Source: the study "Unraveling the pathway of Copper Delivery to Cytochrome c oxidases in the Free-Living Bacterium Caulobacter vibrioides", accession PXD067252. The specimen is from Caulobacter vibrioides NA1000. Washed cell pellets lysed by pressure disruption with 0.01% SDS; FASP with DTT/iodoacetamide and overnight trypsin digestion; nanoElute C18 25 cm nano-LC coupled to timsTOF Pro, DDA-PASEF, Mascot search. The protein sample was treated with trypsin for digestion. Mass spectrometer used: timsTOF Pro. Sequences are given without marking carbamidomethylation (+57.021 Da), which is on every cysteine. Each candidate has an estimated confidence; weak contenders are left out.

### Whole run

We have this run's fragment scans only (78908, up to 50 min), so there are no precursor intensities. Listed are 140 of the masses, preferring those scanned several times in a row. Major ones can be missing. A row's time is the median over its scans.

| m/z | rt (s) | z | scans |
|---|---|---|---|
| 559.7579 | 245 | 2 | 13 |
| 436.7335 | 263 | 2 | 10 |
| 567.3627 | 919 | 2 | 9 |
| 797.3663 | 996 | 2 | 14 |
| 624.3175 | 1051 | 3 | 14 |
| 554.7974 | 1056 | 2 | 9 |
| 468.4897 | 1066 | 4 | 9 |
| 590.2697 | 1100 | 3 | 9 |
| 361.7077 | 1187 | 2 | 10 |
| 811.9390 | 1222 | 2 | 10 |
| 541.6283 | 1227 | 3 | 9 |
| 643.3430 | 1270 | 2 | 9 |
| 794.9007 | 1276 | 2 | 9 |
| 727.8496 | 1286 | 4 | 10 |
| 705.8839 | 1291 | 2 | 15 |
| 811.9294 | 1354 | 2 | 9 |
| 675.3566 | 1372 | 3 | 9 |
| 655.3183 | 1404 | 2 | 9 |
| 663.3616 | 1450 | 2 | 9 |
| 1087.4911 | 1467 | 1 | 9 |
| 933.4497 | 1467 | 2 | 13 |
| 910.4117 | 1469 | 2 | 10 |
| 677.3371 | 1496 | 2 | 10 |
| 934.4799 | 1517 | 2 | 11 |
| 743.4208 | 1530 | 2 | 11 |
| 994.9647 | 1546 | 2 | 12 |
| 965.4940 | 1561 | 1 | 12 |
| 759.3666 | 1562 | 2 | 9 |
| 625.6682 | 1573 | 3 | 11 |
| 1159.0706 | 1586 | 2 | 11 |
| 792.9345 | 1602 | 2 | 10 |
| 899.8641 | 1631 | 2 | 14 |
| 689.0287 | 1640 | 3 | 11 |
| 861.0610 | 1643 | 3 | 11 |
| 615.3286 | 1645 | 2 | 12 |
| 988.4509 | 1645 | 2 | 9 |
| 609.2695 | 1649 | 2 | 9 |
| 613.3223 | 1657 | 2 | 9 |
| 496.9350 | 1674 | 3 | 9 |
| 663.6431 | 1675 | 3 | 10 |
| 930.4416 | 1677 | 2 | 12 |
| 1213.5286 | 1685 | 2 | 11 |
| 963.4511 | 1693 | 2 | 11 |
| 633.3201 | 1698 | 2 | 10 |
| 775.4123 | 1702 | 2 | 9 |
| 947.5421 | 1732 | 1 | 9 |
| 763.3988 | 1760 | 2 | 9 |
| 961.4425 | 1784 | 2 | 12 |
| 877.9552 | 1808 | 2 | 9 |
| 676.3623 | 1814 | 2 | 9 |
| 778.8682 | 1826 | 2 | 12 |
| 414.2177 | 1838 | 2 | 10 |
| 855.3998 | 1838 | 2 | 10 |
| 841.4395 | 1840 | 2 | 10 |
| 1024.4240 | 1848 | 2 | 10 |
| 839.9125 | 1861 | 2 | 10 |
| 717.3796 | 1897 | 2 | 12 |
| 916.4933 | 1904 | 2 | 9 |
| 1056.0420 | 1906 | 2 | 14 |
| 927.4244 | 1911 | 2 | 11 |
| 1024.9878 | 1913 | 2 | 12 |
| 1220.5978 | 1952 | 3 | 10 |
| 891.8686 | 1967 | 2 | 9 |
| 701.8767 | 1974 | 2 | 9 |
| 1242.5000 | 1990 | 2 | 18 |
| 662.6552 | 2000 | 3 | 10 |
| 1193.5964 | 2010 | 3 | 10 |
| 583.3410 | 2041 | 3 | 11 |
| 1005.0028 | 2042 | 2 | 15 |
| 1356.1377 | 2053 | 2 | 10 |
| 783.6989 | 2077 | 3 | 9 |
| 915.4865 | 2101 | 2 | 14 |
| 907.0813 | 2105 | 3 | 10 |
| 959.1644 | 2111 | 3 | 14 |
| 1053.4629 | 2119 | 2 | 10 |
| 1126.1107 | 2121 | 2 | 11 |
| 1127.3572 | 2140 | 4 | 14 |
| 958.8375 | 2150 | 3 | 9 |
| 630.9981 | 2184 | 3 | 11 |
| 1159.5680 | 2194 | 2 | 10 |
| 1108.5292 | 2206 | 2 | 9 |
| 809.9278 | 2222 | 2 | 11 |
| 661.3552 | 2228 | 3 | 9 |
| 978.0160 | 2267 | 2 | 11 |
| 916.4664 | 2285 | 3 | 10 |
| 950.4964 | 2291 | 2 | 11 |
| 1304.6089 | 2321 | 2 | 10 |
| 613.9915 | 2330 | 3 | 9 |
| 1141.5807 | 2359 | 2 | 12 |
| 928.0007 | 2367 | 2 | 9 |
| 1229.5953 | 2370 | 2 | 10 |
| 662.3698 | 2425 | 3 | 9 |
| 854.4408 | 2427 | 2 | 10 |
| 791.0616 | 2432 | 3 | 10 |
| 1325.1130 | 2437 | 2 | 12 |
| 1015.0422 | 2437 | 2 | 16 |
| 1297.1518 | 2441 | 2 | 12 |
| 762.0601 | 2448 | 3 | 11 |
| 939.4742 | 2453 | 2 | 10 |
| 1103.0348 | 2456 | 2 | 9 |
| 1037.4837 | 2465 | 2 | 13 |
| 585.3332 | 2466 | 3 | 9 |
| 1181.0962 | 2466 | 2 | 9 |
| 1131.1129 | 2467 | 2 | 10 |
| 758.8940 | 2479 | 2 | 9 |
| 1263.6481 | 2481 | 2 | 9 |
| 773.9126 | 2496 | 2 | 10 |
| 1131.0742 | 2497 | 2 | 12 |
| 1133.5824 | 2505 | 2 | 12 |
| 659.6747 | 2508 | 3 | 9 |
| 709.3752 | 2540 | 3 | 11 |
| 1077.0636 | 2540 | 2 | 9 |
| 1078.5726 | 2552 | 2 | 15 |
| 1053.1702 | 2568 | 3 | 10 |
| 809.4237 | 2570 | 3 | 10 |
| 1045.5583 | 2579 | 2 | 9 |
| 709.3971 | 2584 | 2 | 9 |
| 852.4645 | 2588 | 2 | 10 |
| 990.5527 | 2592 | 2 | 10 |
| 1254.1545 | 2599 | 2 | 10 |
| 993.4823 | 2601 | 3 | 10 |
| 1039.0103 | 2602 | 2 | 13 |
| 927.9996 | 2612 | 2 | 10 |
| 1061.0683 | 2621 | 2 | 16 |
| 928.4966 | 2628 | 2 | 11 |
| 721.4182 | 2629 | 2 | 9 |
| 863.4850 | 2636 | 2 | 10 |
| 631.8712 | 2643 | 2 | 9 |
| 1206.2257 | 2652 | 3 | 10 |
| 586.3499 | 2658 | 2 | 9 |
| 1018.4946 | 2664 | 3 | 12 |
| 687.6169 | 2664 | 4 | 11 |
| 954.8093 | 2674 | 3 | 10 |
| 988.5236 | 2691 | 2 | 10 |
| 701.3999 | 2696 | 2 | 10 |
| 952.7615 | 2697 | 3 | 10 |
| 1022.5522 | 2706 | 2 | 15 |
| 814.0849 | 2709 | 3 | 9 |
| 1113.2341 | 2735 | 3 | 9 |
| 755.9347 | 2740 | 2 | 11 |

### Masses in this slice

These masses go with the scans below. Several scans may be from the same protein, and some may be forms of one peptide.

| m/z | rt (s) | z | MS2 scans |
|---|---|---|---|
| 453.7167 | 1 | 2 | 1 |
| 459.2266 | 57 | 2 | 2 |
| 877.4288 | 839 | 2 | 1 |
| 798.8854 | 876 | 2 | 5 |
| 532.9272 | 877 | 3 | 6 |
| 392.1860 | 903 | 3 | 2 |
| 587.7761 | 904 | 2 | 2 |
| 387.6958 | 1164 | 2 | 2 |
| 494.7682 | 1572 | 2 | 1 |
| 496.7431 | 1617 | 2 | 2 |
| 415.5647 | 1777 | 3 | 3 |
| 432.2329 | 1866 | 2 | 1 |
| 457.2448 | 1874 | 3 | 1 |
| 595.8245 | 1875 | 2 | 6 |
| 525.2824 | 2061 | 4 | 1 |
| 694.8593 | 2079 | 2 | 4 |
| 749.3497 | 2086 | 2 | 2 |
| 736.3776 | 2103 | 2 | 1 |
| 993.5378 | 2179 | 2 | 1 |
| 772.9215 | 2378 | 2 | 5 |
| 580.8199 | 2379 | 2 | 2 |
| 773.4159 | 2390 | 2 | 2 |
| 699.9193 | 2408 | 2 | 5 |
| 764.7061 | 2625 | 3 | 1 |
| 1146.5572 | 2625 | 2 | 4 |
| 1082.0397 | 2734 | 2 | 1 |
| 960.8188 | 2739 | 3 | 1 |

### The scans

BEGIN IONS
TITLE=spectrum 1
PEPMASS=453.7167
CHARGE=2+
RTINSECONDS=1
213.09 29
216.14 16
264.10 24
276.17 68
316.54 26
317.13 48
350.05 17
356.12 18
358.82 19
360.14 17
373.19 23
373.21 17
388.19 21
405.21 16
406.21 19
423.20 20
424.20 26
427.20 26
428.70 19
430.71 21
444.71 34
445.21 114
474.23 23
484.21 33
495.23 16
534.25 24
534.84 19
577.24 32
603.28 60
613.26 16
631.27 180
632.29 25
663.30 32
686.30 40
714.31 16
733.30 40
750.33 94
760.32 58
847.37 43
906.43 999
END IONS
Labelled peaks:
276.17 y2
373.19 b3
388.19 y3-NH3
405.21 y3
444.71 prec-H2O 2+
445.21 prec-NH3 2+
484.21 b4-H2O
534.25 y4
603.28 a5
613.26 b5-H2O
631.27 b5
663.30 y5
714.31 b6-H2O
733.30 y6-NH3
750.33 y6
906.43 prec
Proposed peptides:
1. RSEEETR (0.99)
Source protein: Methyl-accepting chemotaxis protein (CCNA_02940, A0A0H3CDH7)

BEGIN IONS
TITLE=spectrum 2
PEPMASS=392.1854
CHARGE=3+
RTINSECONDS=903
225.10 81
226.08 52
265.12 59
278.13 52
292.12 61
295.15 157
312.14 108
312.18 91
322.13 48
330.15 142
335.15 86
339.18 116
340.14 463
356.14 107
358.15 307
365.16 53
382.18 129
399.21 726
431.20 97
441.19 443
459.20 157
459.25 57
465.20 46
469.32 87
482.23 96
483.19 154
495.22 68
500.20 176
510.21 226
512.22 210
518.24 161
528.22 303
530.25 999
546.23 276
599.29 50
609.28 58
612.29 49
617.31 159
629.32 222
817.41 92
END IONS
Labelled peaks:
225.10 SH internal
265.12 YT internal
295.15 y2-NH3
312.18 y2
330.15 a3
340.14 b3-H2O
356.14 MSH internal
358.15 b3
382.18 y3-NH3
399.21 y3
431.20 a4
441.19 b4-H2O
459.20 b4
482.23 y8-NH3 2+
518.24 a5
528.22 b5-H2O
530.25 y4
546.23 b5
612.29 y5-NH3
629.32 y5
817.41 y7
Proposed peptides:
1. HGYTSVMSHR (0.99)
Source protein: Enolase (eno, B8GW68)

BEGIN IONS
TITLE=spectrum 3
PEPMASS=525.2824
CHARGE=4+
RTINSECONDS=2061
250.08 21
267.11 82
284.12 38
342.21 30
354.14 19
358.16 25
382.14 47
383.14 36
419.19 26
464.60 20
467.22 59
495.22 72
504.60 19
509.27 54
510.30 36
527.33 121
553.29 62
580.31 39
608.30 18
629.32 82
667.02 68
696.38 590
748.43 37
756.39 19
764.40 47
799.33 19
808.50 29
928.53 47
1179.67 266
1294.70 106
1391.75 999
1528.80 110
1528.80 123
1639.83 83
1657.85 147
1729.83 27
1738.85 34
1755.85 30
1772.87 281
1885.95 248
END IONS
Labelled peaks:
358.16 IDE internal
382.14 DEH internal
495.22 IDEH internal
510.30 y5-NH3
527.33 y5
553.29 y14 3+
629.32 y16 3+
667.02 y17 3+
696.38 y12 2+
756.39 y13-NH3 2+
928.53 y8-NH3
1179.67 y10
1294.70 y11
1391.75 y12
1528.80 y13
1639.83 y14-H2O
1657.85 y14
1755.85 y15-NH3
1772.87 y15
1885.95 y16
Proposed peptides:
1. VLIDEHPDAYYVRPALAR (0.99)
Source protein: aldehyde dehydrogenase (NAD(+)) (CCNA_01274, A0A0H3C7Q9)

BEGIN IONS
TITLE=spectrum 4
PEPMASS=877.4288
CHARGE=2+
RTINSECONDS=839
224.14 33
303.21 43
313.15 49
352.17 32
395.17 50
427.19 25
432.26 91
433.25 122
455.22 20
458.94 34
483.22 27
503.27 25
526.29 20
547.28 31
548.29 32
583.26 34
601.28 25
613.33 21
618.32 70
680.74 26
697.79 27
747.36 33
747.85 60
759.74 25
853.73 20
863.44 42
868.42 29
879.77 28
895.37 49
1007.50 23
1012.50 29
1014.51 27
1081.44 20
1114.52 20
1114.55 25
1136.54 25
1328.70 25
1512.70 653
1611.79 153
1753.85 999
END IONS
Labelled peaks:
224.14 b3-H2O
303.21 y2
395.17 GAHE internal
432.26 y3
547.28 y4
601.28 y5-NH3
618.32 y5
747.36 y6
747.85 y15-H2O 2+
868.42 prec-H2O 2+
1007.50 b12
1012.50 y9
1136.54 b13
1512.70 y15
1611.79 y16
1753.85 prec
Proposed peptides:
1. AAVPSGASTGAHEAN(+0.98)EKR (0.90)
Source protein: Enolase (eno, B8GW68)

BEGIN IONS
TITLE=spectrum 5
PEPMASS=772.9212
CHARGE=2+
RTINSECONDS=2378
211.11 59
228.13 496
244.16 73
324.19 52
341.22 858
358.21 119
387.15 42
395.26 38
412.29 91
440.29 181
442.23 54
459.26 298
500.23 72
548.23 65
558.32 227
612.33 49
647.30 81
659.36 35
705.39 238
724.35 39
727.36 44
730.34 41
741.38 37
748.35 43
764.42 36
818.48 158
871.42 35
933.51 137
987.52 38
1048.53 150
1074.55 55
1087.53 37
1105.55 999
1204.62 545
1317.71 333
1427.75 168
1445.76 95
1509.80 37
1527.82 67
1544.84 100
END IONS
Labelled peaks:
211.11 b2-NH3
228.13 b2
244.16 y2
324.19 b3-NH3
341.22 b3
358.21 y3
387.15 VGDD internal
412.29 a4
440.29 b4
442.23 y4-NH3
459.26 y4
558.32 y5
659.36 y12 2+
705.39 y6
727.36 b7
818.48 y7
933.51 y8
987.52 b9
1048.53 y9
1087.53 y10-H2O
1105.55 y10
1204.62 y11
1317.71 y12
1427.75 y13-H2O
1445.76 y13
1544.84 prec
Proposed peptides:
1. VQLVGDDLFVTNPK (0.99)
Source protein: Enolase (eno, B8GW68)

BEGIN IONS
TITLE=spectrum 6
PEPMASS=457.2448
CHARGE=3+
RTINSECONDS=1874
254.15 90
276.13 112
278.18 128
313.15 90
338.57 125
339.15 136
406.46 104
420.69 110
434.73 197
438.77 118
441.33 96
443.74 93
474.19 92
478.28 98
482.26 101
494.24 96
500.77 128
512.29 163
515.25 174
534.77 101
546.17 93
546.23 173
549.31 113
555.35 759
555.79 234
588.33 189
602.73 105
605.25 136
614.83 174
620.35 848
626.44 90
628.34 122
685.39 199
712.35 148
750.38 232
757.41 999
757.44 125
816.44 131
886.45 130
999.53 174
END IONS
Labelled peaks:
434.73 y8-H2O 2+
443.74 y8 2+
478.28 y4
549.31 y5
555.79 y10-H2O 2+
620.35 y6
750.38 b7
757.41 y7
886.45 y8
999.53 y9
Proposed peptides:
1. AAVELEHAAGFVR (0.99)
Source protein: NAD-dependent benzaldehyde dehydrogenase II (CCNA_02480, A0A0H3C9W2)

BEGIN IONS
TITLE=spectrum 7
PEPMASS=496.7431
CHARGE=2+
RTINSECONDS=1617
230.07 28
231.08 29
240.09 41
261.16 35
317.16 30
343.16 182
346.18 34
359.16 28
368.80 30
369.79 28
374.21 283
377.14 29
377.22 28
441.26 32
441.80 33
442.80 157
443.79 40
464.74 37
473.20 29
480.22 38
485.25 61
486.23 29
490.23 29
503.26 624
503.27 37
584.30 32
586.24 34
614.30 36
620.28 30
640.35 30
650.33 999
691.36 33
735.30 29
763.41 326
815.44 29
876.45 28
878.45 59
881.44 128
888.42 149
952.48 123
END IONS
Labelled peaks: no assignments
Proposed peptides: unidentified

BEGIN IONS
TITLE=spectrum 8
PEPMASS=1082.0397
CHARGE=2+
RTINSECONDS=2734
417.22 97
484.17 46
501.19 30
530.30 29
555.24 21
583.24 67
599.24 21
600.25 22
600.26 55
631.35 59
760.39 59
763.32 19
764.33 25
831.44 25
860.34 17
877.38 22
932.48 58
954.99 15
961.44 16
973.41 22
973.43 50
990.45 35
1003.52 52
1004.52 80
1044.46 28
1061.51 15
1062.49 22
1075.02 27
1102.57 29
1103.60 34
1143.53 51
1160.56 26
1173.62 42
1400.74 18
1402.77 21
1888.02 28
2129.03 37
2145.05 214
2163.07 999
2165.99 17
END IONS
Labelled peaks:
417.22 y5
484.17 b4-NH3
501.19 b4
530.30 y6
583.24 b5-NH3
600.26 b5
631.35 y7
760.39 y8
763.32 b6
831.44 y9
860.34 b7-NH3
877.38 b7
932.48 y10
973.43 b8-NH3
990.45 b8
1003.52 y11
1044.46 b9-NH3
1061.51 b9
1102.57 y12
1143.53 b10-NH3
1160.56 b10
1173.62 y13
1400.74 y15
2163.07 prec
Proposed peptides:
1. QEENVYNLAVATAETIGAGGR (0.99)
Source protein: D-cysteine desulfhydrase (CCNA_02112, A0A0H3CB47)

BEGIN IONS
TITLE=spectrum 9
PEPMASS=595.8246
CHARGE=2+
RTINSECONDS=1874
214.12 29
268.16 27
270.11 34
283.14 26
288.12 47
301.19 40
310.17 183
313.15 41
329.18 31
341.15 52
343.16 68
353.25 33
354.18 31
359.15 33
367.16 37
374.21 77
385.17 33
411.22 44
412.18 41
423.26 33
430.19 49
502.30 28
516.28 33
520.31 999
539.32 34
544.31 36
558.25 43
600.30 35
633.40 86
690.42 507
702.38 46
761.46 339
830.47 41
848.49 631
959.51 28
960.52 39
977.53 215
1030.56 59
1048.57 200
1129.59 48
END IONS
Labelled peaks:
214.12 b3
268.16 GLP internal
270.11 AES-H2O internal
288.12 AES internal
310.17 y2
329.18 SAGL internal
343.16 b4
359.15 AAES internal
374.21 PLY internal
412.18 b5-H2O
423.26 y3
430.19 b5
502.30 y4-H2O
520.31 y4
558.25 b7
633.40 y5
690.42 y6
761.46 y7
830.47 y8-H2O
848.49 y8
959.51 y9-H2O
977.53 y9
1030.56 y10-H2O
1048.57 y10
Proposed peptides:
1. AAAESAGLPLYK (0.99)
Source protein: Enolase (eno, B8GW68)

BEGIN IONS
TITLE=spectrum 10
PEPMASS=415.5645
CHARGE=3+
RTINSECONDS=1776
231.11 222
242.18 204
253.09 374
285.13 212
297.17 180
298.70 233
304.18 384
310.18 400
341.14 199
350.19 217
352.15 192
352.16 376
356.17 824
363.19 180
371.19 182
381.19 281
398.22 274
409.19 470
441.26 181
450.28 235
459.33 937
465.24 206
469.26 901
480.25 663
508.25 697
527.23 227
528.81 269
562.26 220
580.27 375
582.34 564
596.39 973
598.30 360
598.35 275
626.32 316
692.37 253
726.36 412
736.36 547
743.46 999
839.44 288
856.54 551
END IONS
Labelled peaks:
298.70 y5 2+
356.17 FHA internal
371.19 GAEI internal
398.22 IFH internal
459.33 y4
469.26 IFHA internal
528.81 y9 2+
596.39 y5
743.46 y6
856.54 y7
Proposed peptides:
1. MGAEIFHALKK (0.99)
Source protein: Enolase (eno, B8GW68)

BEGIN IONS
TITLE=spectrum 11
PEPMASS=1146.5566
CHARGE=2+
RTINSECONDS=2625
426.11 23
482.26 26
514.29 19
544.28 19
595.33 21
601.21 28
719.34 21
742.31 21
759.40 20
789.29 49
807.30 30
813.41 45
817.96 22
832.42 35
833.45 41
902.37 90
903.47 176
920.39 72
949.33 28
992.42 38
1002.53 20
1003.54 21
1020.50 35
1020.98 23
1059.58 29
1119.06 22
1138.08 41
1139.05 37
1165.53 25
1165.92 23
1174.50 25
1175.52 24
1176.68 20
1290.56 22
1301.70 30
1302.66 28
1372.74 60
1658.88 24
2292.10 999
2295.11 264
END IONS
Labelled peaks:
601.21 b6-H2O
719.34 y6
789.29 b8-H2O
807.30 b8
832.42 y7
902.37 b9-H2O
903.47 y8
920.39 b9
1002.53 y9
1003.54 y9 M+1
1290.56 b13
1301.70 y12
1372.74 y13
2292.10 prec
Proposed peptides:
1. SGETEDSTIADLAVALNCGQIK (0.90)
Source protein: Enolase (eno, B8GW68)

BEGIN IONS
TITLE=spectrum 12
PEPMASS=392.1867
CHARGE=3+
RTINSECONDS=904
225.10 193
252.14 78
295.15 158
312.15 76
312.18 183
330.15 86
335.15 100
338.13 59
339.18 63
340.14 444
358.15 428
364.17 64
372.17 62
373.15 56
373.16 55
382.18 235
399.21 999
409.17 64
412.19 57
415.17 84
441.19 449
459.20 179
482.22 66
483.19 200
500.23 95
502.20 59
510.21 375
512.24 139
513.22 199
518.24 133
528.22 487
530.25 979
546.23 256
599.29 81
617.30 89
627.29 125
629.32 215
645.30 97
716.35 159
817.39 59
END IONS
Same precursor as scan 2 and at about the same time. Recurring here: scan 2's b3, b4, b5, y2, y3, y4, y5 and y7.
Labelled peaks:
225.10 SH internal
295.15 y2-NH3
312.18 y2
330.15 a3
340.14 b3-H2O
358.15 b3
382.18 y3-NH3
399.21 y3
409.17 GYTS internal
441.19 b4-H2O
459.20 b4
482.22 y8-NH3 2+
512.24 y4-H2O
513.22 y4-NH3
518.24 a5
528.22 b5-H2O
530.25 y4
546.23 b5
617.30 a6
627.29 b6-H2O
629.32 y5
645.30 b6
716.35 y6
817.39 y7
Proposed peptides:
1. HGYTSVMSHR (0.99)
Source protein: Enolase (eno, B8GW68)

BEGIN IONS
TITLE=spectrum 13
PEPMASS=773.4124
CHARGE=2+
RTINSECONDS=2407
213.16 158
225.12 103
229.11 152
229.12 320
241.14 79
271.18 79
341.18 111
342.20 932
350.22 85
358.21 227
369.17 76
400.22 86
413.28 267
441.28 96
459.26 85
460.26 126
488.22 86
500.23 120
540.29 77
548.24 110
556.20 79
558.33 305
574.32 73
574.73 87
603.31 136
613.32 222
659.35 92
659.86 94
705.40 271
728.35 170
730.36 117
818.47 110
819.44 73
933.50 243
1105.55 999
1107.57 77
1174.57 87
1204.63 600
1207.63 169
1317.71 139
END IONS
Compared with scan 5, this peptide measures about 0.98 Da heavier. Shared peaks include that scan's y5, y6, y7, y8, y10, y11, y12 and y12 2+. Shifted by that mass: scan 5's b2 to 229.12, b3 to 342.20, b4 to 441.28, b7 to 728.35.
Labelled peaks:
213.16 LV internal
229.12 b2
341.18 y3-NH3
342.20 b3
358.21 y3
413.28 a4
441.28 b4
459.26 y4
558.33 y5
613.32 b6
659.35 y12 2+
705.40 y6
728.35 b7
818.47 y7
933.50 y8
1105.55 y10
1204.63 y11
1317.71 y12
Proposed peptides:
1. VQ(+0.98)LVGDDLFVTNPK (0.95)
Source protein: Enolase (eno, B8GW68)

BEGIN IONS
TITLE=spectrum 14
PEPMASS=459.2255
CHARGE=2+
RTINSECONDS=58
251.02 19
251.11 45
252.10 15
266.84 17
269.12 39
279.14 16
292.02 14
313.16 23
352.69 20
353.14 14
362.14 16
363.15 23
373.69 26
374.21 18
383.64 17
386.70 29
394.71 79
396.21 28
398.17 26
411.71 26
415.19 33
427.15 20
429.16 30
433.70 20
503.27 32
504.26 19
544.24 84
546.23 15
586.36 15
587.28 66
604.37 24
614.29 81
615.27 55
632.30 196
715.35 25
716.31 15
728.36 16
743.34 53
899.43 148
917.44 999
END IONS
Labelled peaks:
269.12 b2-NH3
374.21 y3
394.71 y6 2+
398.17 b3-NH3
415.19 b3
544.24 b4
587.28 a5
614.29 y5-H2O
615.27 b5
632.30 y5
743.34 b6
917.44 prec
Proposed peptides:
1. EREEAQR (0.99)
Source protein: Methyl-accepting chemotaxis protein (CCNA_02940, A0A0H3CDH7)

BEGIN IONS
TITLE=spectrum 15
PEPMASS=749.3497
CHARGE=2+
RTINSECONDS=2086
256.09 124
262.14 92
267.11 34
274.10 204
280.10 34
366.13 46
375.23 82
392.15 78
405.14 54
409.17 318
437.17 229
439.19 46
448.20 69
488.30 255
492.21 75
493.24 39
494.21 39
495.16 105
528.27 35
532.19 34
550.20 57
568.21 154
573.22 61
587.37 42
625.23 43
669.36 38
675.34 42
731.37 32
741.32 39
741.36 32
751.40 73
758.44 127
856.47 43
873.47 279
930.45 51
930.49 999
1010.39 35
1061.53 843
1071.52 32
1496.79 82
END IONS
Labelled peaks:
256.09 b3-H2O
262.14 y2
274.10 b3
366.13 SDY internal
375.23 y3
409.17 a4
437.17 b4
488.30 y4
550.20 b5-H2O
568.21 b5
587.37 y5
625.23 b6
758.44 y7
873.47 y8
930.49 y9
1010.39 b10
1061.53 y10
Proposed peptides:
1. ASDYMGN(+0.98)GNVLLDK (0.99)
Source protein: D-cysteine desulfhydrase (CCNA_02112, A0A0H3CB47)

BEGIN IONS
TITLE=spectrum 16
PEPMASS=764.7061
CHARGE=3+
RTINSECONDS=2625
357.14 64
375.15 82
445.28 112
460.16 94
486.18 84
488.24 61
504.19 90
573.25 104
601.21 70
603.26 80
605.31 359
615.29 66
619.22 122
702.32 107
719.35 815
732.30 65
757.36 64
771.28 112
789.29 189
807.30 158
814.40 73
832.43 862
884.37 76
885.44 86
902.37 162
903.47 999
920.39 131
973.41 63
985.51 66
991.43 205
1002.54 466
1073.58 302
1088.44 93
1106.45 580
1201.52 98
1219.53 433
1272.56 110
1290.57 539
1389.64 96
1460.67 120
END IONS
The same neutral mass as scan 11, in a different charge state and at about the same time. Recurring here: scan 11's b8, b9, b13, y6, y7, y8 and y9.
Labelled peaks:
357.14 b4-H2O
375.15 b4
445.28 y4
486.18 b5-H2O
504.19 b5
601.21 b6-H2O
605.31 y5
619.22 b6
702.32 y6-NH3
719.35 y6
789.29 b8-H2O
807.30 b8
832.43 y7
902.37 b9-H2O
903.47 y8
920.39 b9
973.41 b10-H2O
985.51 y9-NH3
991.43 b10
1002.54 y9
1073.58 y10
1088.44 b11-H2O
1106.45 b11
1201.52 b12-H2O
1219.53 b12
1272.56 b13-H2O
1290.57 b13
1389.64 b14
1460.67 b15
Proposed peptides:
1. SGETEDSTIADLAVALNCGQIK (0.99)
Source protein: Enolase (eno, B8GW68)

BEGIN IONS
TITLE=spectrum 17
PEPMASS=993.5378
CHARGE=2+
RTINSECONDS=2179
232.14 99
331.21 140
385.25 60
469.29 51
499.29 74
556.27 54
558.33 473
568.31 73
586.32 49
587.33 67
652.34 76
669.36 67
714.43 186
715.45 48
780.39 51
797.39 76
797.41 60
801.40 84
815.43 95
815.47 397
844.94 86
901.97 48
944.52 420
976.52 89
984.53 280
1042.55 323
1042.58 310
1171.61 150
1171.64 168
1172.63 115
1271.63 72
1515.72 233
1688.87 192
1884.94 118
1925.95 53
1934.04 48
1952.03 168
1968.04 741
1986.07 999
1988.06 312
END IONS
Labelled peaks:
232.14 y2
331.21 y3
385.25 b4
499.29 b5
558.33 y5
568.31 b6-H2O
586.32 b6
669.36 b7-H2O
714.43 y7
797.41 b8-H2O
801.40 y15 2+
815.43 b8
815.47 y8
844.94 y16 2+
944.52 y9
984.53 prec-H2O 2+
1042.55 b10
1171.61 b11
1171.64 y11
1688.87 y16
1986.07 prec
Proposed peptides:
1. ALISNSTQQVETGVNLVGR (0.99)
Source protein: Methyl-accepting chemotaxis protein (CCNA_02940, A0A0H3CDH7)

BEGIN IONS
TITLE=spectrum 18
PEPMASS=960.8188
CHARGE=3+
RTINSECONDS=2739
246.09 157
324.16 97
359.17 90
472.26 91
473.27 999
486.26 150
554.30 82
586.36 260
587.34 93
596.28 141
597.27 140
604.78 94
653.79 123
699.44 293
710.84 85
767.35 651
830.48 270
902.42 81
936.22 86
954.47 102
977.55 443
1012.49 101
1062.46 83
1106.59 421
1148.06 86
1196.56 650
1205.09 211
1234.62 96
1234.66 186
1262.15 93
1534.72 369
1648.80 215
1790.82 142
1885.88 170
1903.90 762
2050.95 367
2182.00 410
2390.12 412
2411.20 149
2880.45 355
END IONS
Labelled peaks:
246.09 b2
359.17 b3
472.26 b4
473.27 y5
586.36 y6
604.78 b12 2+
699.44 y7
767.35 b15 2+
830.48 y8
977.55 y9
1106.59 y10
1148.06 b21 2+
1196.56 y23-NH3 2+
1205.09 y23 2+
1234.66 y11
1885.88 b18-H2O
1903.90 b18
2050.95 b19
2182.00 b20
2390.12 b22-H2O
2880.45 prec
Proposed peptides:
1. MNIINGGAHADNPIDIQEFMILPTGAK (0.90)
Source protein: Enolase (eno, B8GW68)

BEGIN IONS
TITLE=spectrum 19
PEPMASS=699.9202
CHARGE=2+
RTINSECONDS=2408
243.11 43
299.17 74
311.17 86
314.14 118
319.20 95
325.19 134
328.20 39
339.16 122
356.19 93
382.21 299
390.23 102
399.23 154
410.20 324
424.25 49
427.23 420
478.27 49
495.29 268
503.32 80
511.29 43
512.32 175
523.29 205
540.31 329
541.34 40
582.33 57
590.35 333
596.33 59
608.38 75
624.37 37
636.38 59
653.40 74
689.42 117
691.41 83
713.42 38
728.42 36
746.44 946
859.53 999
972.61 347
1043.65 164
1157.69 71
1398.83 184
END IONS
Labelled peaks:
243.11 GAN internal
299.17 NAI internal
314.14 GANA internal
319.20 y3
328.20 a4
339.16 b4-NH3
356.19 b4
390.23 y4
399.23 a5
410.20 b5-NH3
427.23 b5
503.32 y5
512.32 a6
523.29 b6-NH3
540.31 b6
590.35 y6
636.38 b7-NH3
653.40 b7
689.42 y7
691.41 prec-NH3 2+
728.42 y8-H2O
746.44 y8
859.53 y9
972.61 y10
1043.65 y11
1157.69 y12
1398.83 prec
Proposed peptides:
1. LGANAILGVSLATAK (0.99)
Source protein: Enolase (eno, B8GW68)

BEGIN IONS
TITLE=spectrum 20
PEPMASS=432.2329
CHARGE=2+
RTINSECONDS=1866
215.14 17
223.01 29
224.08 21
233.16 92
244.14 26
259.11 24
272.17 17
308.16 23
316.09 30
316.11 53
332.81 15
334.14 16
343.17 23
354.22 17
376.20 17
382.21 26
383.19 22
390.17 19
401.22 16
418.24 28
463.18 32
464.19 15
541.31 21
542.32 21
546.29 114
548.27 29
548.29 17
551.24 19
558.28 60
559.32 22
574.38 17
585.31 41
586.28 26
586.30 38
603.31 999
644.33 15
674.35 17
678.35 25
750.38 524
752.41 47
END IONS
Labelled peaks:
233.16 a2
334.14 FGE internal
463.18 FGEE internal
546.29 y4
585.31 y5-H2O
586.28 y5-NH3
603.31 y5
750.38 y6
Proposed peptides:
1. LFGEELR (0.85)
Source protein: aldehyde dehydrogenase (NAD(+)) (CCNA_01274, A0A0H3C7Q9)

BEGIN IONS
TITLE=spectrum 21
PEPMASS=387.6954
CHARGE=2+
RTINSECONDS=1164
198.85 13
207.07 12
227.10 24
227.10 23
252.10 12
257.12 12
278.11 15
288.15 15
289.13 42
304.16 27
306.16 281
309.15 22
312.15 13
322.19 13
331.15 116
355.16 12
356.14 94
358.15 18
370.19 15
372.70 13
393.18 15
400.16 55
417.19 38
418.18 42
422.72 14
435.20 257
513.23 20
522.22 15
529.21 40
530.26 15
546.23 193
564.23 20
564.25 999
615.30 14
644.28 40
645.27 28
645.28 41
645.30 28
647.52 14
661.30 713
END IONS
Labelled peaks: no assignments
Proposed peptides: no peptide assigned

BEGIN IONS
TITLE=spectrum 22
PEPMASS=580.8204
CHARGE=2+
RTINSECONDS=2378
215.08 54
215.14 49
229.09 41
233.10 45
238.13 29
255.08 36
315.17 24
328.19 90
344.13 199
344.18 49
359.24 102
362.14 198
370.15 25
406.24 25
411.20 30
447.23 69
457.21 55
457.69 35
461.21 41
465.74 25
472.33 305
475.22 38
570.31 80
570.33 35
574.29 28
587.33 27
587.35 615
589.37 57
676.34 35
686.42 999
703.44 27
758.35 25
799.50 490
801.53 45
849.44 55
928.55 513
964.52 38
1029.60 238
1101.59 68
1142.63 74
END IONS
Labelled peaks:
215.08 b2-H2O
233.10 b2
328.19 IVD internal
344.13 b3-H2O
344.18 TEI internal
359.24 y3
362.14 b3
447.23 a4
457.21 b4-H2O
472.33 y4
475.22 b4
570.33 y5-NH3
574.29 b5
587.35 y5
686.42 y6
799.50 y7
928.55 y8
1029.60 y9
Proposed peptides:
1. MTEIVDIIAR (0.99)
Source protein: Enolase (eno, B8GW68)

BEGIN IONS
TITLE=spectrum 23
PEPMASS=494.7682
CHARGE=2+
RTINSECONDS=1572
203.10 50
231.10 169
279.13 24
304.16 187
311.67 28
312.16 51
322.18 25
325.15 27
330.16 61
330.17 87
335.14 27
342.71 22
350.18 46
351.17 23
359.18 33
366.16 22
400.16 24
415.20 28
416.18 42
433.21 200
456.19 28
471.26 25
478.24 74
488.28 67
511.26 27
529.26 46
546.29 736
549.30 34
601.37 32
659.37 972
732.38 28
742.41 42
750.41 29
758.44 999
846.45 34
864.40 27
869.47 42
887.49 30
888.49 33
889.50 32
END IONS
Labelled peaks:
203.10 a2
231.10 b2
304.16 y2
312.16 b3-H2O
330.17 b3
415.20 y3-H2O
416.18 y3-NH3
433.21 y3
529.26 y4-NH3
546.29 y4
659.37 y5
758.44 y6
869.47 y7-H2O
887.49 y7
Proposed peptides:
1. TEVILEER (0.99)
Source protein: D-cysteine desulfhydrase (CCNA_02112, A0A0H3CB47)

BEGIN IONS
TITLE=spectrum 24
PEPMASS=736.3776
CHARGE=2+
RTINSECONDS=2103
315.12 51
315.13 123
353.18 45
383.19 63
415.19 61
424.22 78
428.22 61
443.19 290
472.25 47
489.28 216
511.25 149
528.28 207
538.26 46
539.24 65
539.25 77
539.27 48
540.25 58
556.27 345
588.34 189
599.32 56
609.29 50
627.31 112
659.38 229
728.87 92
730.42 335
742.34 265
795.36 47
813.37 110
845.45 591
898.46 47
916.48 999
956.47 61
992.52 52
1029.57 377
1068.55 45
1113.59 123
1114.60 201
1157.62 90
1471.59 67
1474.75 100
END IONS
Labelled peaks:
315.13 b4
415.19 a5
428.22 ADQI internal
443.19 b5
472.25 y4-NH3
489.28 y4
528.28 a6
538.26 b6-H2O
539.25 b6-NH3
556.27 b6
588.34 y5
599.32 a7
609.29 b7-H2O
627.31 b7
659.38 y6
730.42 y7
795.36 b9-H2O
813.37 b9
845.45 y8
916.48 y9
1029.57 y10
1157.62 y11
Proposed peptides:
1. AGADQIADAAVNLSR (0.99)
Source protein: Methyl-accepting chemotaxis protein (CCNA_02940, A0A0H3CDH7)

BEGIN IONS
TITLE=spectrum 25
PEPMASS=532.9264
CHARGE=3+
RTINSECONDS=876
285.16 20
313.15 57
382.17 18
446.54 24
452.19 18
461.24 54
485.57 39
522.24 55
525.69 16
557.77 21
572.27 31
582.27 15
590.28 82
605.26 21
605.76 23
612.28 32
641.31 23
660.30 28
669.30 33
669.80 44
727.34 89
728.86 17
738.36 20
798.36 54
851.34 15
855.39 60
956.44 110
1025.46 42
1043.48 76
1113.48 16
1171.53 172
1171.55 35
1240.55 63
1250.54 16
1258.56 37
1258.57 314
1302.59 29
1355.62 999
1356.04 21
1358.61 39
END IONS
Against scan 4, the neutral mass is about 157.09 Da lighter. Shifted by that mass: scan 4's y5 to 461.24 (y4 here), y6 to 590.28 (y5 here), y15 to 1355.62 (y14 here).
Labelled peaks:
313.15 PSGA internal
452.19 HEAN internal
461.24 y4
485.57 y15 3+
522.24 y10 2+
557.77 y11 2+
572.27 y5-H2O
590.28 y5
669.30 y14-H2O 2+
669.80 y14-NH3 2+
727.34 y6
798.36 y7
855.39 y8
956.44 y9
1025.46 y10-H2O
1043.48 y10
1171.53 y12
1240.55 y13-H2O
1258.56 y13
1355.62 y14
Proposed peptides:
1. AAVPSGASTGAHEANEK (0.99)
Source protein: Enolase (eno, B8GW68)

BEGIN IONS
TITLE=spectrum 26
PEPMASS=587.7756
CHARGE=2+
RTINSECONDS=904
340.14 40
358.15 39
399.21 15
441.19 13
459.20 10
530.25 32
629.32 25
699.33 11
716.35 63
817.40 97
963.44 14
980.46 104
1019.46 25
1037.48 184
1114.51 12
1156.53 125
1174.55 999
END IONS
The same neutral mass as scan 12, in a different charge state and at about the same time. The peaks in common include scan 12's b3, b4, y3, y4, y5, y6 and y7.
Labelled peaks:
340.14 b3-H2O
358.15 b3
399.21 y3
441.19 b4-H2O
459.20 b4
530.25 y4
629.32 y5
699.33 y6-NH3
716.35 y6
817.40 y7
963.44 y8-NH3
980.46 y8
1019.46 y9-H2O
1037.48 y9
1174.55 prec
Proposed peptides:
1. HGYTSVMSHR (0.99)
Source protein: Enolase (eno, B8GW68)

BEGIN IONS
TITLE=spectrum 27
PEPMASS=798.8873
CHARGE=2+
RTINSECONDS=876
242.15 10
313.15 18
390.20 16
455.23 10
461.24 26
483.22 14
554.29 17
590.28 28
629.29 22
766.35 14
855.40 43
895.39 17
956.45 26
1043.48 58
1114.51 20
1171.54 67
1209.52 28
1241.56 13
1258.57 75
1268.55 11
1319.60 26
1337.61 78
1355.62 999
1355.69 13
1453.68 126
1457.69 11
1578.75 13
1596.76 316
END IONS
The same neutral mass as scan 25, at another charge and at about the same time. Shared peaks include scan 25's y4, y5, y8, y9, y10, y12, y13 and y14.
Labelled peaks:
242.15 b3
313.15 PSGA internal
390.20 y3
461.24 y4
554.29 b7
590.28 y5
855.40 y8
956.45 y9
1043.48 y10
1114.51 y11
1171.54 y12
1258.57 y13
1337.61 y14-H2O
1355.62 y14
1596.76 prec
Proposed peptides:
1. AAVPSGASTGAHEANEK (0.99)
Source protein: Enolase (eno, B8GW68)

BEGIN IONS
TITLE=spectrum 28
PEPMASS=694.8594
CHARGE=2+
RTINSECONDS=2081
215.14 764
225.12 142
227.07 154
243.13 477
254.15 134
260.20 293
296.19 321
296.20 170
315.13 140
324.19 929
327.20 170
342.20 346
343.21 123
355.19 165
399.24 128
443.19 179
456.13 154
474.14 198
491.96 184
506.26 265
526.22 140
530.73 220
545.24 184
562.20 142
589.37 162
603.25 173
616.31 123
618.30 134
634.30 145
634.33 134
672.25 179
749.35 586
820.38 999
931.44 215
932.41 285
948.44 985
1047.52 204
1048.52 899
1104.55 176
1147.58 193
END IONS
Labelled peaks:
215.14 a2
225.12 b2-H2O
243.13 b2
260.20 y2
324.19 b3-H2O
327.20 VVQ internal
342.20 b3
506.26 y4
616.31 y5-H2O
634.33 y5
749.35 y6
820.38 y7
948.44 y8
1047.52 y9
Proposed peptides:
1. ELVVQADQMDLK (0.99)
Source protein: D-cysteine desulfhydrase (CCNA_02112, A0A0H3CB47)

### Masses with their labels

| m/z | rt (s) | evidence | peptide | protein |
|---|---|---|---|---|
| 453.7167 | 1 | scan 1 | RSEEETR | Methyl-accepting chemotaxis protein (A0A0H3CDH7) |
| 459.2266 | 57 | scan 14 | EREEAQR | Methyl-accepting chemotaxis protein (A0A0H3CDH7) |
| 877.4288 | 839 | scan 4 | AAVPSGASTGAHEAN(+0.98)EKR | eno |
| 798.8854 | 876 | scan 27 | AAVPSGASTGAHEANEK | eno |
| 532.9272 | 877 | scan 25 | AAVPSGASTGAHEANEK | eno |
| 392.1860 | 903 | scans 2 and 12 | HGYTSVMSHR | eno |
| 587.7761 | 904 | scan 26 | HGYTSVMSHR | eno |
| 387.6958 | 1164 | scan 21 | unknown | - |
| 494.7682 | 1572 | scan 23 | TEVILEER | D-cysteine desulfhydrase (A0A0H3CB47) |
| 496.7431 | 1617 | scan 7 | unknown | - |
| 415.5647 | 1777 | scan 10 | MGAEIFHALKK | eno |
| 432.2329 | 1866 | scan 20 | LFGEELR | aldehyde dehydrogenase (NAD(+)) (A0A0H3C7Q9) |
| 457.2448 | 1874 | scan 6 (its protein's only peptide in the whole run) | AAVELEHAAGFVR | NAD-dependent benzaldehyde dehydrogenase II (A0A0H3C9W2) (rests on one peptide) |
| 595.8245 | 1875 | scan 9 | AAAESAGLPLYK | eno |
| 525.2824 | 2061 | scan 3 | VLIDEHPDAYYVRPALAR | aldehyde dehydrogenase (NAD(+)) (A0A0H3C7Q9) |
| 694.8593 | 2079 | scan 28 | ELVVQADQMDLK | D-cysteine desulfhydrase (A0A0H3CB47) |
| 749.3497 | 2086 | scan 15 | ASDYMGN(+0.98)GNVLLDK | D-cysteine desulfhydrase (A0A0H3CB47) |
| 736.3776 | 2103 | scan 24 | AGADQIADAAVNLSR | Methyl-accepting chemotaxis protein (A0A0H3CDH7) |
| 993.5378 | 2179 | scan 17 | ALISNSTQQVETGVNLVGR | Methyl-accepting chemotaxis protein (A0A0H3CDH7) |
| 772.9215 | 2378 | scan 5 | VQLVGDDLFVTNPK | eno |
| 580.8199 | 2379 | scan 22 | MTEIVDIIAR | eno |
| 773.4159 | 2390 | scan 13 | VQ(+0.98)LVGDDLFVTNPK | eno |
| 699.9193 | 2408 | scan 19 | LGANAILGVSLATAK | eno |
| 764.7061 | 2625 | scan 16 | SGETEDSTIADLAVALNCGQIK | eno |
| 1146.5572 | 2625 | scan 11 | SGETEDSTIADLAVALNCGQIK | eno |
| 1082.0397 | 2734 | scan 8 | QEENVYNLAVATAETIGAGGR | D-cysteine desulfhydrase (A0A0H3CB47) |
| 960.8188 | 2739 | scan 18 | MNIINGGAHADNPIDIQEFMILPTGAK | eno |

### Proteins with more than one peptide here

- Scans 1, 14, 17 and 24: 4 peptides of Methyl-accepting chemotaxis protein (CCNA_02940, A0A0H3CDH7). These scans cover residues 202-208, 216-222, 283-297 and 423-441 of its 534 residues.
- Scans 2, 4, 5, 9, 10, 11, 12, 13, 16, 18, 19, 22, 25, 26 and 27: 10 peptides of Enolase (eno, B8GW68). These scans cover residues 1-10, 35-52, 106-132, 147-173, 181-191, 307-320 and 357-388 of its 426 residues.
- Scans 3 and 20: 2 peptides of aldehyde dehydrogenase (NAD(+)) (CCNA_01274, A0A0H3C7Q9). These scans cover residues 80-86 and 366-383 of its 507 residues.
- Scans 8, 15, 23 and 28: 4 peptides of D-cysteine desulfhydrase (CCNA_02112, A0A0H3CB47). These scans cover residues 92-99, 104-117, 172-183 and 225-245 of its 333 residues.